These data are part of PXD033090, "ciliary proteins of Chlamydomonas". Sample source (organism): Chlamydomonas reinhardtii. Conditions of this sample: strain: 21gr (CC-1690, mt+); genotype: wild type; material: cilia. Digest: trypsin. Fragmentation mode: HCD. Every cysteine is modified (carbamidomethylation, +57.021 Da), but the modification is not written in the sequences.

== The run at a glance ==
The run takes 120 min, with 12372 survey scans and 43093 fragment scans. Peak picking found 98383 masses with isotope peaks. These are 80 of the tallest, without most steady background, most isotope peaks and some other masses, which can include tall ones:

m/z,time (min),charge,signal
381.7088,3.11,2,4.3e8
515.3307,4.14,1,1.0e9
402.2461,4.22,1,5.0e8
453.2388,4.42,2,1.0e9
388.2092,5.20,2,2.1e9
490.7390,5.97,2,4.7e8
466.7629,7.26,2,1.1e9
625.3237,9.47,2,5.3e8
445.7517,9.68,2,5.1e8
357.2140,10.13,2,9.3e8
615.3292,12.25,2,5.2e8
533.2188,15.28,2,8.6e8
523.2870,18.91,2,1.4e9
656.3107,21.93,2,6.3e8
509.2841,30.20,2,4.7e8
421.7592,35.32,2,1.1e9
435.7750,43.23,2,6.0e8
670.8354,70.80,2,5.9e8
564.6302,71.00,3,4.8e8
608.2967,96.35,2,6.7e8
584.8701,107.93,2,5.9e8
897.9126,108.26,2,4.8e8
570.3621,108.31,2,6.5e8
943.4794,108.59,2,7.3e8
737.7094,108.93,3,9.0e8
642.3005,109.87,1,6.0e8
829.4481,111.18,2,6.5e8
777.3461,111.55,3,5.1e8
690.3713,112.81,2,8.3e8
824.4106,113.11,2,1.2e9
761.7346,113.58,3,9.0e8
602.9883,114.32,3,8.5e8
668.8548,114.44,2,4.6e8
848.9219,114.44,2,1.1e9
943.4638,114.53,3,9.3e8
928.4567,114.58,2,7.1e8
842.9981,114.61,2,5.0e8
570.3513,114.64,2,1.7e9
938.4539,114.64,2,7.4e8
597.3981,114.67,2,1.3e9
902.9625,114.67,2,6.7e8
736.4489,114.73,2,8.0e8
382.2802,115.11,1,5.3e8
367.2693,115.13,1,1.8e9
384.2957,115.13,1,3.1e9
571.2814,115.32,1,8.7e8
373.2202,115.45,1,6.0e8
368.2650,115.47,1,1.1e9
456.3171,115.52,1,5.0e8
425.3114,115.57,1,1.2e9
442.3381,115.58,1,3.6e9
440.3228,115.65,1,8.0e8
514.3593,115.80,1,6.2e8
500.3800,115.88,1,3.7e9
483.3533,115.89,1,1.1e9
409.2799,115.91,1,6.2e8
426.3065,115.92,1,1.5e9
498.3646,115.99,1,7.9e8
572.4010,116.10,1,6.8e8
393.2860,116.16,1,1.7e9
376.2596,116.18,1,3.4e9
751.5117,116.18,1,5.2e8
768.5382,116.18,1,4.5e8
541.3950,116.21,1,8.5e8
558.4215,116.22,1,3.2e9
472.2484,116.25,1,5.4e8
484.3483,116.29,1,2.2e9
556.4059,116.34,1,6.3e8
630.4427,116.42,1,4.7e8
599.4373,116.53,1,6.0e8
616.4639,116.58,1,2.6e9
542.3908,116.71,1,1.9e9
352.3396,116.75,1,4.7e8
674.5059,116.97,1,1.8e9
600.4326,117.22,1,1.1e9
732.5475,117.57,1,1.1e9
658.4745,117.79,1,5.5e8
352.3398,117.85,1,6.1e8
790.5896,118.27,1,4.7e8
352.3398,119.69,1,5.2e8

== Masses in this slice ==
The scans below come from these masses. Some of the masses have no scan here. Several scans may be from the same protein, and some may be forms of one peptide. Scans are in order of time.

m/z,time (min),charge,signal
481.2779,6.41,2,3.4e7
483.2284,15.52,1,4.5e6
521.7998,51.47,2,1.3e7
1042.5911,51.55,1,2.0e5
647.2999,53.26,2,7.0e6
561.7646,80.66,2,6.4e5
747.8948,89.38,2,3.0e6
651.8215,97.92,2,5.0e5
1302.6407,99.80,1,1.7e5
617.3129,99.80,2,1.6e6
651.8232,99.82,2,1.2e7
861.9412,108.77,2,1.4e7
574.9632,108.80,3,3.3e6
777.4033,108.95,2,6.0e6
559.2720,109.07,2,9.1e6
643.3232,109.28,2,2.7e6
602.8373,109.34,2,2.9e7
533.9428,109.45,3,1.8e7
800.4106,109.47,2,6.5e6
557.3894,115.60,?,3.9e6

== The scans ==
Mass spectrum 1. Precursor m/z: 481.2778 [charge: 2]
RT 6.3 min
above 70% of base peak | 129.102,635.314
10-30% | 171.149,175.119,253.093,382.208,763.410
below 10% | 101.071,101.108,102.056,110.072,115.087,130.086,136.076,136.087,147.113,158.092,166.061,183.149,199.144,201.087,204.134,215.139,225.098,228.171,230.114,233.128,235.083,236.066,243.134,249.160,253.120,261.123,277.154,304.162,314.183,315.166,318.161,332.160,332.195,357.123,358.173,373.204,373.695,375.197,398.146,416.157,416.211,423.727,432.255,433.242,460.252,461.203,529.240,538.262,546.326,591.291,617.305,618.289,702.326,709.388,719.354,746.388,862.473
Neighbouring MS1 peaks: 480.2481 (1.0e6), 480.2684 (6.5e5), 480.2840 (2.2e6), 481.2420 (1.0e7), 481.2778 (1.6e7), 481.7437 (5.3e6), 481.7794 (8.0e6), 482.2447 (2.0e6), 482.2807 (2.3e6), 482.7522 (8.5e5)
Fragment annotation: 175.119 y1, 304.162 y2, 375.197 y3, 538.262 y4, 635.314 y5, 318.161 y5++, 763.410 y6, 382.208 y6++, 862.473 y7, 199.144 b2, 158.092 y1-NH3, 358.173 y3-NH3, 261.123 y4-NH3++, 617.305 y5-H2O, 618.289 y5-NH3, 746.388 y6-NH3, 373.204 y6-H2O++, 373.695 y6-NH3++, 204.134 b4-NH3++, 171.149 a2, 201.087 internal AE, 228.171 internal VK, 332.160 internal PYA, 460.252 internal KPYA, 461.203 internal PYAE, 101.108 immonium K, 102.056 immonium E, 136.076 immonium Y
Top hit: VVKPYAER 99%
From: Dynein alpha chain, flagellar outer arm (ODA11, Q39610)
Probably co-isolated: DHYLTQGK (2+), giving 147.113 y1, 253.093 b2, 332.195 y3, 416.157 b3, 433.242 y4, 529.240 b4, 546.326 y5, 709.388 y6

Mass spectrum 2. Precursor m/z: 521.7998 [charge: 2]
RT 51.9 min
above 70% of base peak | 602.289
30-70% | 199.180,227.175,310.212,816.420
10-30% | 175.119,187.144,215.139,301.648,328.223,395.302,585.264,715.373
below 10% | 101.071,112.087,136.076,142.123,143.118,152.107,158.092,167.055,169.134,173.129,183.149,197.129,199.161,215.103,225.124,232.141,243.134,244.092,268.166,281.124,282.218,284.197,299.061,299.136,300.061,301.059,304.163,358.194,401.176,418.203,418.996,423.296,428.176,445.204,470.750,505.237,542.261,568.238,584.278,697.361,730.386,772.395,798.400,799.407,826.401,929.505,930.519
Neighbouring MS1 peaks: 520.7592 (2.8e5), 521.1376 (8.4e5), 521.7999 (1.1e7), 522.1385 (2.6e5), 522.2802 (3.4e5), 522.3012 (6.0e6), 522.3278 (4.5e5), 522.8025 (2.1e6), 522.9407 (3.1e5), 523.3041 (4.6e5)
Fragment annotation: 175.119 y1, 304.163 y2, 418.203 y3, 505.237 y4, 602.289 y5, 301.648 y5++, 715.373 y6, 358.194 y6++, 816.420 y7, 929.505 y8, 227.175 b2, 328.223 b3, 158.092 y1-NH3, 401.176 y3-NH3, 584.278 y5-H2O, 585.264 y5-NH3, 697.361 y6-H2O, 310.212 b3-H2O, 423.296 b4-H2O, 199.180 a2, 187.144 internal LT-CO, 197.129 internal LT-H2O, 215.139 internal LT, 244.092 internal NE, 281.124 internal PSN-H2O, 299.136 internal PSN, 428.176 internal PSNE, 112.087 immonium R-NH3
Top hit: LLTLPSNER 99%
From: Dynein alpha chain, flagellar outer arm (ODA11, Q39610)

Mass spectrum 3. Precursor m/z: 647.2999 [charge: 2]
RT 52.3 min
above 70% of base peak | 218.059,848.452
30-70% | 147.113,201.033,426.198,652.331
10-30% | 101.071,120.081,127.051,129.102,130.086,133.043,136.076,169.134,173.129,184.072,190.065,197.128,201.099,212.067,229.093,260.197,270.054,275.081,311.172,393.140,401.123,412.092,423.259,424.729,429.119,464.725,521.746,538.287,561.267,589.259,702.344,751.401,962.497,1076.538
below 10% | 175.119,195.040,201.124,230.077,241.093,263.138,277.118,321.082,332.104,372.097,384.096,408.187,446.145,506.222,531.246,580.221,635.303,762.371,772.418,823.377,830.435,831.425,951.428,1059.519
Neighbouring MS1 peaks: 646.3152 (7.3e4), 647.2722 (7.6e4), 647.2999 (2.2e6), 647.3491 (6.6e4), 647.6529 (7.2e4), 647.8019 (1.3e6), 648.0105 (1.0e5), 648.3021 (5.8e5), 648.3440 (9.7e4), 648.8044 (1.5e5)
Fragment annotation: 147.113 y1, 260.197 y2, 423.259 y3, 538.287 y4, 652.331 y5, 751.401 y6, 848.452 y7, 424.729 y7++, 962.497 y8, 1076.538 y9, 218.059 b2, 332.104 b3, 446.145 b4, 129.102 y1-H2O, 130.086 y1-NH3, 635.303 y5-NH3, 830.435 y7-H2O, 831.425 y7-NH3, 1059.519 y9-NH3, 429.119 b4-NH3, 190.065 a2, 169.134 internal PV-CO, 197.128 internal PV, 201.099 internal NN-CO, 229.093 internal NN, 230.077 internal ND, 275.081 internal CN, 311.172 internal NPV, 393.140 internal NDY, 426.198 internal PVND, 506.222 internal NDYL, 589.259 internal PVNDY, 702.344 internal PVNDYL, 133.043 immonium C(cam), 136.076 immonium Y
Top hit: GCNNPVNDYLK 99%
From: Dynein alpha chain, flagellar outer arm (ODA11, Q39610)

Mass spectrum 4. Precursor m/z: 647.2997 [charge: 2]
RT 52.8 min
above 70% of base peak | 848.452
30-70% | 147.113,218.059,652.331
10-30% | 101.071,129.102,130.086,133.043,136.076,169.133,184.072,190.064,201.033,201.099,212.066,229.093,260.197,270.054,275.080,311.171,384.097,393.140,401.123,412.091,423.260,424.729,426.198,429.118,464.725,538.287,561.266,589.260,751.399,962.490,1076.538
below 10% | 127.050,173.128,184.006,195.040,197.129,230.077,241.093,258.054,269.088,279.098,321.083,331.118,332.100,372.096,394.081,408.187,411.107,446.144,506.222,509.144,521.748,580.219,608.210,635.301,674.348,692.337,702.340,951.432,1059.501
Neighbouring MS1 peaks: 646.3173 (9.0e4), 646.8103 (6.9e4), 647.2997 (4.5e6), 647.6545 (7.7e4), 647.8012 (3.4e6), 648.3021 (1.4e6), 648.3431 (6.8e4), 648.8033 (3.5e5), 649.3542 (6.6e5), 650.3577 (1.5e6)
The same precursor as scan 3. The peaks in common include that scan's y3, y4, y5, y6, y7, y7++, y8 and y9.
Fragment annotation: 147.113 y1, 260.197 y2, 423.260 y3, 538.287 y4, 652.331 y5, 751.399 y6, 848.452 y7, 424.729 y7++, 962.490 y8, 1076.538 y9, 218.059 b2, 332.100 b3, 446.144 b4, 129.102 y1-H2O, 130.086 y1-NH3, 635.301 y5-NH3, 1059.501 y9-NH3, 429.118 b4-NH3, 190.064 a2, 169.133 internal PV-CO, 197.129 internal PV, 201.099 internal NN-CO, 229.093 internal NN, 230.077 internal ND, 275.080 internal CN, 279.098 internal DY, 311.171 internal NPV, 393.140 internal NDY, 426.198 internal PVND, 506.222 internal NDYL, 589.260 internal PVNDY, 133.043 immonium C(cam), 136.076 immonium Y
Top hit: GCNNPVNDYLK 99%
From: Dynein alpha chain, flagellar outer arm (ODA11, Q39610)

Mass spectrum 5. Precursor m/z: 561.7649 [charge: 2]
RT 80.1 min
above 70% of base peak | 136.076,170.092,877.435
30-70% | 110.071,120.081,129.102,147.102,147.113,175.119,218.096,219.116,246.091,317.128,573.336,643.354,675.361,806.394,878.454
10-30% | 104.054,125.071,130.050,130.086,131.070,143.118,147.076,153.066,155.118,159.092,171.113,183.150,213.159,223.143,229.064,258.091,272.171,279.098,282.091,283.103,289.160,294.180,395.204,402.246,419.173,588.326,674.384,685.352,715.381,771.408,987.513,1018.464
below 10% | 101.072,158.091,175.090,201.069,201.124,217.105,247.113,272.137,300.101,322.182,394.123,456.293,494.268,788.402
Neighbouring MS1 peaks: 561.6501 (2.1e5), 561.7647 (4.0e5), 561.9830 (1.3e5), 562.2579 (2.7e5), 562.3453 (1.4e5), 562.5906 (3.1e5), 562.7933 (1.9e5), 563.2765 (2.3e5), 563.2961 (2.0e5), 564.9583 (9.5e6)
Fragment annotation: 175.119 y1, 289.160 y2, 402.246 y3, 588.326 y4, 675.361 y5, 806.394 y6, 877.435 y7, 246.091 b2, 317.128 b3, 158.091 y1-NH3, 272.137 y2-NH3, 229.064 b2-NH3, 300.101 b3-NH3, 218.096 a2, 104.054 immonium M, 159.092 immonium W
Top hit: NMAMSWINR 99%
From: Dynein alpha chain, flagellar outer arm (ODA11, Q39610)

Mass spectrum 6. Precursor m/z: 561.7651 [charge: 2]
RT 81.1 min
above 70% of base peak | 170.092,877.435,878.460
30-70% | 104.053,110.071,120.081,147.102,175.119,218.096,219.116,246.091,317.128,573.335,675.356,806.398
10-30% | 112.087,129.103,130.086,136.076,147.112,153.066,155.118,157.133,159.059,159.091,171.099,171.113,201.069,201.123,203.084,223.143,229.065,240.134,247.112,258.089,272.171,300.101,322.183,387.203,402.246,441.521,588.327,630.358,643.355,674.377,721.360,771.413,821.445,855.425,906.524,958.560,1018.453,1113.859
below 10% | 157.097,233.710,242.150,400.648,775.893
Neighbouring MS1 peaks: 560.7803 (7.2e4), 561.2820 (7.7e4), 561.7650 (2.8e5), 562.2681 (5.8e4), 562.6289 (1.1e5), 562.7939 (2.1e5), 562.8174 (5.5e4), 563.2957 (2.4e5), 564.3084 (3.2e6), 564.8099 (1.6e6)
The same precursor as scan 5. Recurring here: that scan's b2, b3, y1, y3, y4, y5, y6 and y7.
Fragment annotation: 175.119 y1, 402.246 y3, 588.327 y4, 675.356 y5, 806.398 y6, 877.435 y7, 246.091 b2, 317.128 b3, 229.065 b2-NH3, 300.101 b3-NH3, 218.096 a2, 387.203 internal SWI, 104.053 immonium M, 112.087 immonium R-NH3, 159.091 immonium W
Top hit: NMAMSWINR 99%
From: Dynein alpha chain, flagellar outer arm (ODA11, Q39610)

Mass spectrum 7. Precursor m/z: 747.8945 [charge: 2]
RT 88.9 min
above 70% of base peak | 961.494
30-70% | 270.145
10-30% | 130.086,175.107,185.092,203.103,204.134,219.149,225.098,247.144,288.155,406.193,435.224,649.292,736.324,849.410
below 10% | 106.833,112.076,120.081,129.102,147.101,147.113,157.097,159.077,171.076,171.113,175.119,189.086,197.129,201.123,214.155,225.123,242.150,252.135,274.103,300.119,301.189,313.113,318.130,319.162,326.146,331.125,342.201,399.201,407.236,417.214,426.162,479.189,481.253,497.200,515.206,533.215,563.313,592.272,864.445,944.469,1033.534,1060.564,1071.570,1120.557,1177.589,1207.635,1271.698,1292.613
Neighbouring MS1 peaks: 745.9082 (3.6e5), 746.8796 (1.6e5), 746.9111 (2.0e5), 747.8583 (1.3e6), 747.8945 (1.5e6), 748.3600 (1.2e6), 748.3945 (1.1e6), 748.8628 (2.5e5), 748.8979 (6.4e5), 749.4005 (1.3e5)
Fragment annotation: 175.119 y1, 563.313 y5, 864.445 y8, 961.494 y9, 481.253 y9++, 1060.564 y10, 1207.635 y11, 189.086 b2, 288.155 b3, 435.224 b4, 1033.534 b10, 1120.557 b11, 944.469 y9-NH3, 171.076 b2-H2O, 270.145 b3-H2O, 417.214 b4-H2O, 197.129 internal VP, 201.123 internal TV, 219.149 internal VF-CO, 247.144 internal VF, 300.119 internal ETS-H2O, 318.130 internal ETS, 120.081 immonium F
Top hit: STVFVPTAETSSLR 99%
From: Dynein alpha chain, flagellar outer arm (ODA11, Q39610)

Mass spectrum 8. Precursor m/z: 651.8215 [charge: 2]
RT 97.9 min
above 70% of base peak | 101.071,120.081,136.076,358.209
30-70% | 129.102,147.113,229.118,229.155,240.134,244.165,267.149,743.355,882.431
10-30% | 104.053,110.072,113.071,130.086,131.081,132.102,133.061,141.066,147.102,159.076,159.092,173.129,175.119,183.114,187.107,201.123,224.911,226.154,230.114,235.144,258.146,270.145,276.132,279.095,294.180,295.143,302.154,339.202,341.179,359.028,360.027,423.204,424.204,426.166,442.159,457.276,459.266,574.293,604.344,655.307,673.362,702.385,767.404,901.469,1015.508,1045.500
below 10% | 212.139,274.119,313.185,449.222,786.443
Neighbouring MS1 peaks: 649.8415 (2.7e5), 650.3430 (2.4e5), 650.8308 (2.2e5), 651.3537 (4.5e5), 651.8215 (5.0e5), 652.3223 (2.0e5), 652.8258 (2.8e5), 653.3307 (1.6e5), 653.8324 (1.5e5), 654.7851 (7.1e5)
Fragment annotation: 147.113 y1, 244.165 y2, 358.209 y3, 457.276 y4, 604.344 y5, 767.404 y6, 882.431 y7, 1045.500 y8, 159.076 b2, 258.146 b3, 129.102 y1-H2O, 130.086 y1-NH3, 226.154 y2-H2O, 341.179 y3-NH3, 141.066 b2-H2O, 240.134 b3-H2O, 131.081 a2, 426.166 internal DYF, 442.159 internal YDY, 120.081 immonium F, 136.076 immonium Y
Top hit: GTVYDYFVNPK 99%
From: Dynein alpha chain, flagellar outer arm (ODA11, Q39610)

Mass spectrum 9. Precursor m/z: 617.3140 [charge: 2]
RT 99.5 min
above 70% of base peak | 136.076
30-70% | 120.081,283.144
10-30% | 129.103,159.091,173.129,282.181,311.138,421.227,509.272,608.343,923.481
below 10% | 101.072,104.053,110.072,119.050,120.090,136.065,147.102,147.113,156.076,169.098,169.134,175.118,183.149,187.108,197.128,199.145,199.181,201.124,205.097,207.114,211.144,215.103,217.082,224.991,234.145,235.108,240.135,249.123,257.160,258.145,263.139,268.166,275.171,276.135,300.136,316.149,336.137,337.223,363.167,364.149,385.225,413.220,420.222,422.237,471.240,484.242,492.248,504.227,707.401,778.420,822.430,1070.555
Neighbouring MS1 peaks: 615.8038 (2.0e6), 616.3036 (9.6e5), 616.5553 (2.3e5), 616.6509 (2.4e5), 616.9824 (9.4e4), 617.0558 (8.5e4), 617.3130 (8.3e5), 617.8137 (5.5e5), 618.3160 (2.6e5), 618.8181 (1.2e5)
Fragment annotation: 147.113 y1, 275.171 y2, 422.237 y3, 509.272 y4, 608.343 y5, 707.401 y6, 822.430 y7, 923.481 y8, 1070.555 y9, 311.138 b2, 129.103 y1-H2O, 257.160 y2-H2O, 258.145 y2-NH3, 492.248 y4-NH3, 283.144 a2, 169.098 internal VS-H2O, 187.108 internal VS, 199.145 internal VV, 207.114 internal SF-CO, 215.103 internal DV, 217.082 internal TD, 235.108 internal SF, 249.123 internal FT, 276.135 internal FQ, 316.149 internal TDV, 363.167 internal SFQ, 364.149 internal FTD, 101.072 immonium Q, 120.081 immonium F, 136.076 immonium Y
Top hit: YFTDVVSFQK 99%
From: Dynein alpha chain, flagellar outer arm (ODA11, Q39610)

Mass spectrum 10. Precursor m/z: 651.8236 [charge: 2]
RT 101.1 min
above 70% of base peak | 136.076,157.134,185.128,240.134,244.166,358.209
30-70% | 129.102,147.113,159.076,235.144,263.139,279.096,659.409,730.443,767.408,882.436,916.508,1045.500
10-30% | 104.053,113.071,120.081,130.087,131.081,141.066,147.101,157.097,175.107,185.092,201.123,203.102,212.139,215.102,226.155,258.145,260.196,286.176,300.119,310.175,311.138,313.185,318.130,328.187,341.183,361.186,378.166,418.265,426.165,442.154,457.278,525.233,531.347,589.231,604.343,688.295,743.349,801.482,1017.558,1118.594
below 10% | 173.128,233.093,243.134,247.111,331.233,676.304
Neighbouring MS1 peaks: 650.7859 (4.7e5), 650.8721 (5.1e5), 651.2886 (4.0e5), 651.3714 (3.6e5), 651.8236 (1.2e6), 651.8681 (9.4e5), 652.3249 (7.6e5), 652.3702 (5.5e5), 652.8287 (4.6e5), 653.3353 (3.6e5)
The same precursor as scan 8, but 3 min later. Recurring here: that scan's y1, y2, y3, y4, y5, y6, y7 and y8.
Fragment annotation: 147.113 y1, 244.166 y2, 358.209 y3, 457.278 y4, 604.343 y5, 767.408 y6, 882.436 y7, 1045.500 y8, 159.076 b2, 258.145 b3, 129.102 y1-H2O, 130.087 y1-NH3, 226.155 y2-H2O, 341.183 y3-NH3, 141.066 b2-H2O, 240.134 b3-H2O, 131.081 a2, 173.128 internal TV-CO, 201.123 internal TV, 235.144 internal VY-CO, 263.139 internal VY, 279.096 internal YD, 311.138 internal YF, 361.186 internal FVN, 378.166 internal VYD, 426.165 internal DYF, 525.233 internal DYFV, 589.231 internal YDYF, 120.081 immonium F, 136.076 immonium Y
Top hit: GTVYDYFVNPK 99%
From: Dynein alpha chain, flagellar outer arm (ODA11, Q39610)
Probably co-isolated: ALTTDAAGAISALK (2+), giving 185.128 b2, 260.196 y2, 286.176 b3, 331.233 y3, 418.265 y4, 531.347 y5, 659.409 y7, 730.443 y8, 801.482 y9, 916.508 y10, 1017.558 y11

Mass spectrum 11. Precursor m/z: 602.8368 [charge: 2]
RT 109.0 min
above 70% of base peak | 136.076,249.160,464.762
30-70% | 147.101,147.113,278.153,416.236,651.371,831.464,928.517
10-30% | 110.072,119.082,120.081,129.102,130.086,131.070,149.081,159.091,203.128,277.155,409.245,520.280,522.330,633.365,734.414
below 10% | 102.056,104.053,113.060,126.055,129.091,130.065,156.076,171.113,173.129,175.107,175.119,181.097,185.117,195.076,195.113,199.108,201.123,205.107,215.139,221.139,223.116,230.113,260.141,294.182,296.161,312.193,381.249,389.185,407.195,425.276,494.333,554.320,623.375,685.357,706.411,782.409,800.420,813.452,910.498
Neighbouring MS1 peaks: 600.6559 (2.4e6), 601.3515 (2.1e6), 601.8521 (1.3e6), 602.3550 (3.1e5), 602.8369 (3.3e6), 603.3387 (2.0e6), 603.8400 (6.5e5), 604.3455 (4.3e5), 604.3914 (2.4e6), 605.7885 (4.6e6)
Fragment annotation: 147.113 y1, 278.153 y2, 407.195 y3, 520.280 y4, 633.365 y5, 734.414 y6, 831.464 y7, 416.236 y7++, 928.517 y8, 464.762 y8++, 277.155 b2, 129.102 y1-H2O, 130.086 y1-NH3, 260.141 y2-H2O, 389.185 y3-H2O, 813.452 y7-H2O, 910.498 y8-H2O, 249.160 a2, 171.113 internal PT-CO, 181.097 internal PT-H2O, 195.113 internal PP, 199.108 internal PT, 215.139 internal TL, 294.182 internal PTL-H2O, 296.161 internal PPT, 312.193 internal PTL, 409.245 internal IPPT, 425.276 internal PTLL, 522.330 internal PPTLL, 554.320 internal PTLLE, 651.371 internal PPTLLE, 685.357 internal PTLLEM, 102.056 immonium E, 104.053 immonium M, 136.076 immonium Y
Top hit: YIPPTLLEMK 99%
From: Dynein alpha chain, flagellar outer arm (ODA11, Q39610)

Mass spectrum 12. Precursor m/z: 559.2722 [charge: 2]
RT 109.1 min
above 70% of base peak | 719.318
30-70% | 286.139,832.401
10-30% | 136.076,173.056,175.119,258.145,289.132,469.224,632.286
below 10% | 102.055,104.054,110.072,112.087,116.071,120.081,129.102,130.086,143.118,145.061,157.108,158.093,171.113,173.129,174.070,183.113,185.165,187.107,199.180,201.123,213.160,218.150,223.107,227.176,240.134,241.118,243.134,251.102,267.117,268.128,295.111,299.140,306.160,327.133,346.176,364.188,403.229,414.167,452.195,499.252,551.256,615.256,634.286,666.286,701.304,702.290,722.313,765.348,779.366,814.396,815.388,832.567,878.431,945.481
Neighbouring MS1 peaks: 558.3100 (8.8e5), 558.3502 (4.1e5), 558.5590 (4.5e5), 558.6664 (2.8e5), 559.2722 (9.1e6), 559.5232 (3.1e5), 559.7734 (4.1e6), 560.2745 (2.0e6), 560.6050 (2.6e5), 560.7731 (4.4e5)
Fragment annotation: 175.119 y1, 306.160 y2, 469.224 y3, 632.286 y4, 719.318 y5, 832.401 y6, 945.481 y7, 173.056 b2, 286.139 b3, 157.108 y1-H2O, 158.093 y1-NH3, 289.132 y2-NH3, 452.195 y3-NH3, 615.256 y4-NH3, 701.304 y5-H2O, 702.290 y5-NH3, 814.396 y6-H2O, 268.128 b3-H2O, 145.061 a2, 258.145 a3, 143.118 internal GL-CO, 171.113 internal GL, 173.129 internal LS-CO, 183.113 internal LS-H2O, 199.180 internal LL-CO, 201.123 internal LS, 223.107 internal SY-CO, 227.176 internal LL, 251.102 internal SY, 267.117 internal YM-CO, 295.111 internal YM, 299.140 internal YY-CO, 327.133 internal YY, 346.176 internal LSY-H2O, 364.188 internal LSY, 414.167 internal SYY, 104.054 immonium M, 112.087 immonium R-NH3, 136.076 immonium Y
Top hit: DGLLSYYMR 99%
From: Dynein alpha chain, flagellar outer arm (ODA11, Q39610)

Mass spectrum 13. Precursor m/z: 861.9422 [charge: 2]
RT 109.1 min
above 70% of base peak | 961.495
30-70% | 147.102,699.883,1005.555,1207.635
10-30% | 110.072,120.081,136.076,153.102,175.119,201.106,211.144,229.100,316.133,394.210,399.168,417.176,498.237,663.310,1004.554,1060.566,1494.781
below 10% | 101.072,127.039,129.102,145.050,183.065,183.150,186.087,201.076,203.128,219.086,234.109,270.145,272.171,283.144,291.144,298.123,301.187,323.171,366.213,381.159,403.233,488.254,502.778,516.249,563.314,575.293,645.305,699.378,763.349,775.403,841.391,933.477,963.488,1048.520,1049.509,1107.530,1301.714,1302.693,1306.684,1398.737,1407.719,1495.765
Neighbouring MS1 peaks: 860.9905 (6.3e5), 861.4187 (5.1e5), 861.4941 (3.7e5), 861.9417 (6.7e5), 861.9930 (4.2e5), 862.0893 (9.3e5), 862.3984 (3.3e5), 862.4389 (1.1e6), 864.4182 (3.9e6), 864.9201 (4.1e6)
Relative to scan 7, this peptide measures about 228.10 Da heavier. Shared peaks include that scan's y1, y5, y9, y10 and y11. Moved by the same mass: that scan's b2 to 417.176 (b4 here), b3 to 516.249 (b5 here), b4 to 663.310 (b6 here).
Fragment annotation: 175.119 y1, 563.314 y5, 961.495 y9, 1060.566 y10, 1207.635 y11, 1494.781 y14, 229.100 b2, 316.133 b3, 417.176 b4, 516.249 b5, 663.310 b6, 298.123 b3-H2O, 399.168 b4-H2O, 498.237 b5-H2O, 645.305 b6-H2O, 201.106 a2, 488.254 a5, 270.145 internal PTA, 120.081 immonium F
Top hit: PMSTVFVPTAETSSLR 99%
From: Dynein alpha chain, flagellar outer arm (ODA11, Q39610)

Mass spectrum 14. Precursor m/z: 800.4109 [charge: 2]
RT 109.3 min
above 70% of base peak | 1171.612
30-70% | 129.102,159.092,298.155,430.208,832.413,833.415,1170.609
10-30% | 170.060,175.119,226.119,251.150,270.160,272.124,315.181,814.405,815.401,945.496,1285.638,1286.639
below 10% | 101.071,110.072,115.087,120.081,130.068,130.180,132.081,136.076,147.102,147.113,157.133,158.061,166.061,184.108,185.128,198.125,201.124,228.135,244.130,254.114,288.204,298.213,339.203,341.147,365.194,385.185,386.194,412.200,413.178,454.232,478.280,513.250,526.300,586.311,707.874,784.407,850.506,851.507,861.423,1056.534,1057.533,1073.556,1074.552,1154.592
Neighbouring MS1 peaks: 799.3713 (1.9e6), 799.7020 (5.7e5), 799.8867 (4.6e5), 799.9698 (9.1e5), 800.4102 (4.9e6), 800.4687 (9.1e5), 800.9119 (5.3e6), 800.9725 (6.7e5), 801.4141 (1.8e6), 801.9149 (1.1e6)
Fragment annotation: 175.119 y1, 288.204 y2, 832.413 y6, 945.496 y7, 1073.556 y8, 1170.609 y9, 1285.638 y10, 315.181 b2, 430.208 b3, 513.250 b8++, 814.405 y6-H2O, 1056.534 y8-NH3, 298.155 b2-NH3, 412.200 b3-H2O, 413.178 b3-NH3, 339.203 internal PQL, 341.147 internal DPQ, 454.232 internal DPQL, 101.071 immonium Q, 159.092 immonium W, 815.401 y6-H2O 13C, 833.415 y6 13C, 1057.533 y8-NH3 13C
Top hit: WKDPQLPCTWLR 99%
From: Dynein alpha chain, flagellar outer arm (ODA11, Q39610)

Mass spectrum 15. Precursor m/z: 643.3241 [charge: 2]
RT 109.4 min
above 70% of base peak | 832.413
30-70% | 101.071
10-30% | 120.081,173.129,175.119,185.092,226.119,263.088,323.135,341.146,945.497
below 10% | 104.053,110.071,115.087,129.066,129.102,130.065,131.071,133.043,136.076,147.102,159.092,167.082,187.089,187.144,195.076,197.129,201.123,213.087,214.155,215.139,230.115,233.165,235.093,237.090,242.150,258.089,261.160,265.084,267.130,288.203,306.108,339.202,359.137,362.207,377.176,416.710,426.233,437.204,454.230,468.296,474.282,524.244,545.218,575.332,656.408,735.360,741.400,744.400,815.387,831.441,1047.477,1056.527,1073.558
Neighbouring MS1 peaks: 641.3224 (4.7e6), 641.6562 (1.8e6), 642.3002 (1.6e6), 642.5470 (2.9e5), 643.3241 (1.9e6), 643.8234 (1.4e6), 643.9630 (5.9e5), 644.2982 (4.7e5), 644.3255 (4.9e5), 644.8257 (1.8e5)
Compared with scan 14, this peptide measures about 314.17 Da lighter. Recurring here: scan 14's y1, y2, y6, y7 and y8.
Fragment annotation: 175.119 y1, 288.203 y2, 474.282 y3, 575.332 y4, 735.360 y5, 832.413 y6, 416.710 y6++, 945.497 y7, 1073.558 y8, 213.087 b2, 341.146 b3, 454.230 b4, 815.387 y6-NH3, 1056.527 y8-NH3, 195.076 b2-H2O, 323.135 b3-H2O, 437.204 b4-NH3, 185.092 a2, 426.233 a4, 214.155 internal QL-CO, 226.119 internal PQ, 242.150 internal QL, 258.089 internal PC, 339.202 internal PQL, 359.137 internal PCT, 545.218 internal PCTW, 101.071 immonium Q, 133.043 immonium C(cam), 159.092 immonium W
Top hit: DPQLPCTWLR 99%
From: Dynein alpha chain, flagellar outer arm (ODA11, Q39610)

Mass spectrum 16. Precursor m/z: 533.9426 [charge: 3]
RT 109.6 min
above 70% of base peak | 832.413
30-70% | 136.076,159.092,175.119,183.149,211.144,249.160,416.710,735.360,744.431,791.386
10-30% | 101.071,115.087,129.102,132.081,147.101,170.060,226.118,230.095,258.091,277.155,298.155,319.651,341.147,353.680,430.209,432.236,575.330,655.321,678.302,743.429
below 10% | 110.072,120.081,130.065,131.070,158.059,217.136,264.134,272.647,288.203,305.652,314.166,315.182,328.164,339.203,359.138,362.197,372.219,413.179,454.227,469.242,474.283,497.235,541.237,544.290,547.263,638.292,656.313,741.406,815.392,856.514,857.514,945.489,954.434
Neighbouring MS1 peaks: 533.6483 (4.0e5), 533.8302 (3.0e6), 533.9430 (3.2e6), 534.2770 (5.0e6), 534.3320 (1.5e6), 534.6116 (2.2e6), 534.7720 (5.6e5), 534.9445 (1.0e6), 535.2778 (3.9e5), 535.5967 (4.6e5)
Same neutral mass as scan 14, in a different charge state and at about the same time. Recurring here: scan 14's b2, b3, y1, y2, y6 and y7.
Fragment annotation: 175.119 y1, 288.203 y2, 474.283 y3, 575.330 y4, 735.360 y5, 832.413 y6, 416.710 y6++, 945.489 y7, 315.182 b2, 430.209 b3, 264.134 b4++, 655.321 b5, 328.164 b5++, 815.392 y6-NH3, 298.155 b2-NH3, 413.179 b3-NH3, 638.292 b5-NH3, 319.651 b5-NH3++, 339.203 internal PQL, 341.147 internal DPQ, 359.138 internal PCT, 454.227 internal DPQL, 469.242 internal KDPQ, 101.071 immonium Q, 159.092 immonium W
Top hit: WKDPQLPCTWLR 99%
From: Dynein alpha chain, flagellar outer arm (ODA11, Q39610)

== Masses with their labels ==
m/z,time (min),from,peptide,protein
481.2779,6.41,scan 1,VVKPYAER,ODA11
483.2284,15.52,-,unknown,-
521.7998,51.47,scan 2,LLTLPSNER,ODA11
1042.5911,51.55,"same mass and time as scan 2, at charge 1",LLTLPSNER,ODA11
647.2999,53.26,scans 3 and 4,GCNNPVNDYLK,ODA11
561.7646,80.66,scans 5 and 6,NMAMSWINR,ODA11
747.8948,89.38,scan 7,STVFVPTAETSSLR,ODA11
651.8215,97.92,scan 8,GTVYDYFVNPK,ODA11
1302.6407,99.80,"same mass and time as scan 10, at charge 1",GTVYDYFVNPK,ODA11
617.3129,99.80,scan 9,YFTDVVSFQK,ODA11
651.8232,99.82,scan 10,GTVYDYFVNPK,ODA11
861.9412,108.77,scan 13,PMSTVFVPTAETSSLR,ODA11
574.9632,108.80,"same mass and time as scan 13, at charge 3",PMSTVFVPTAETSSLR,ODA11
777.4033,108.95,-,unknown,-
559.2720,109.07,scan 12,DGLLSYYMR,ODA11
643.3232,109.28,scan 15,DPQLPCTWLR,ODA11
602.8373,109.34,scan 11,YIPPTLLEMK,ODA11
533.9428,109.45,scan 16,WKDPQLPCTWLR,ODA11
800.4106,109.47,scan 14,WKDPQLPCTWLR,ODA11
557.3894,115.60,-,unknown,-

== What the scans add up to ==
- Scans 1, 2, 3, 4, 5, 6, 7, 8, 9, 10, 11, 12, 13, 14, 15 and 16: 12 peptides of Dynein alpha chain, flagellar outer arm (ODA11, Q39610). These scans cover residues 2039-2049, 2084-2092, 2128-2136, 2176-2192, 2195-2206, 2212-2221, 2306-2316, 2337-2352 and 2399-2408 of its 4499 residues.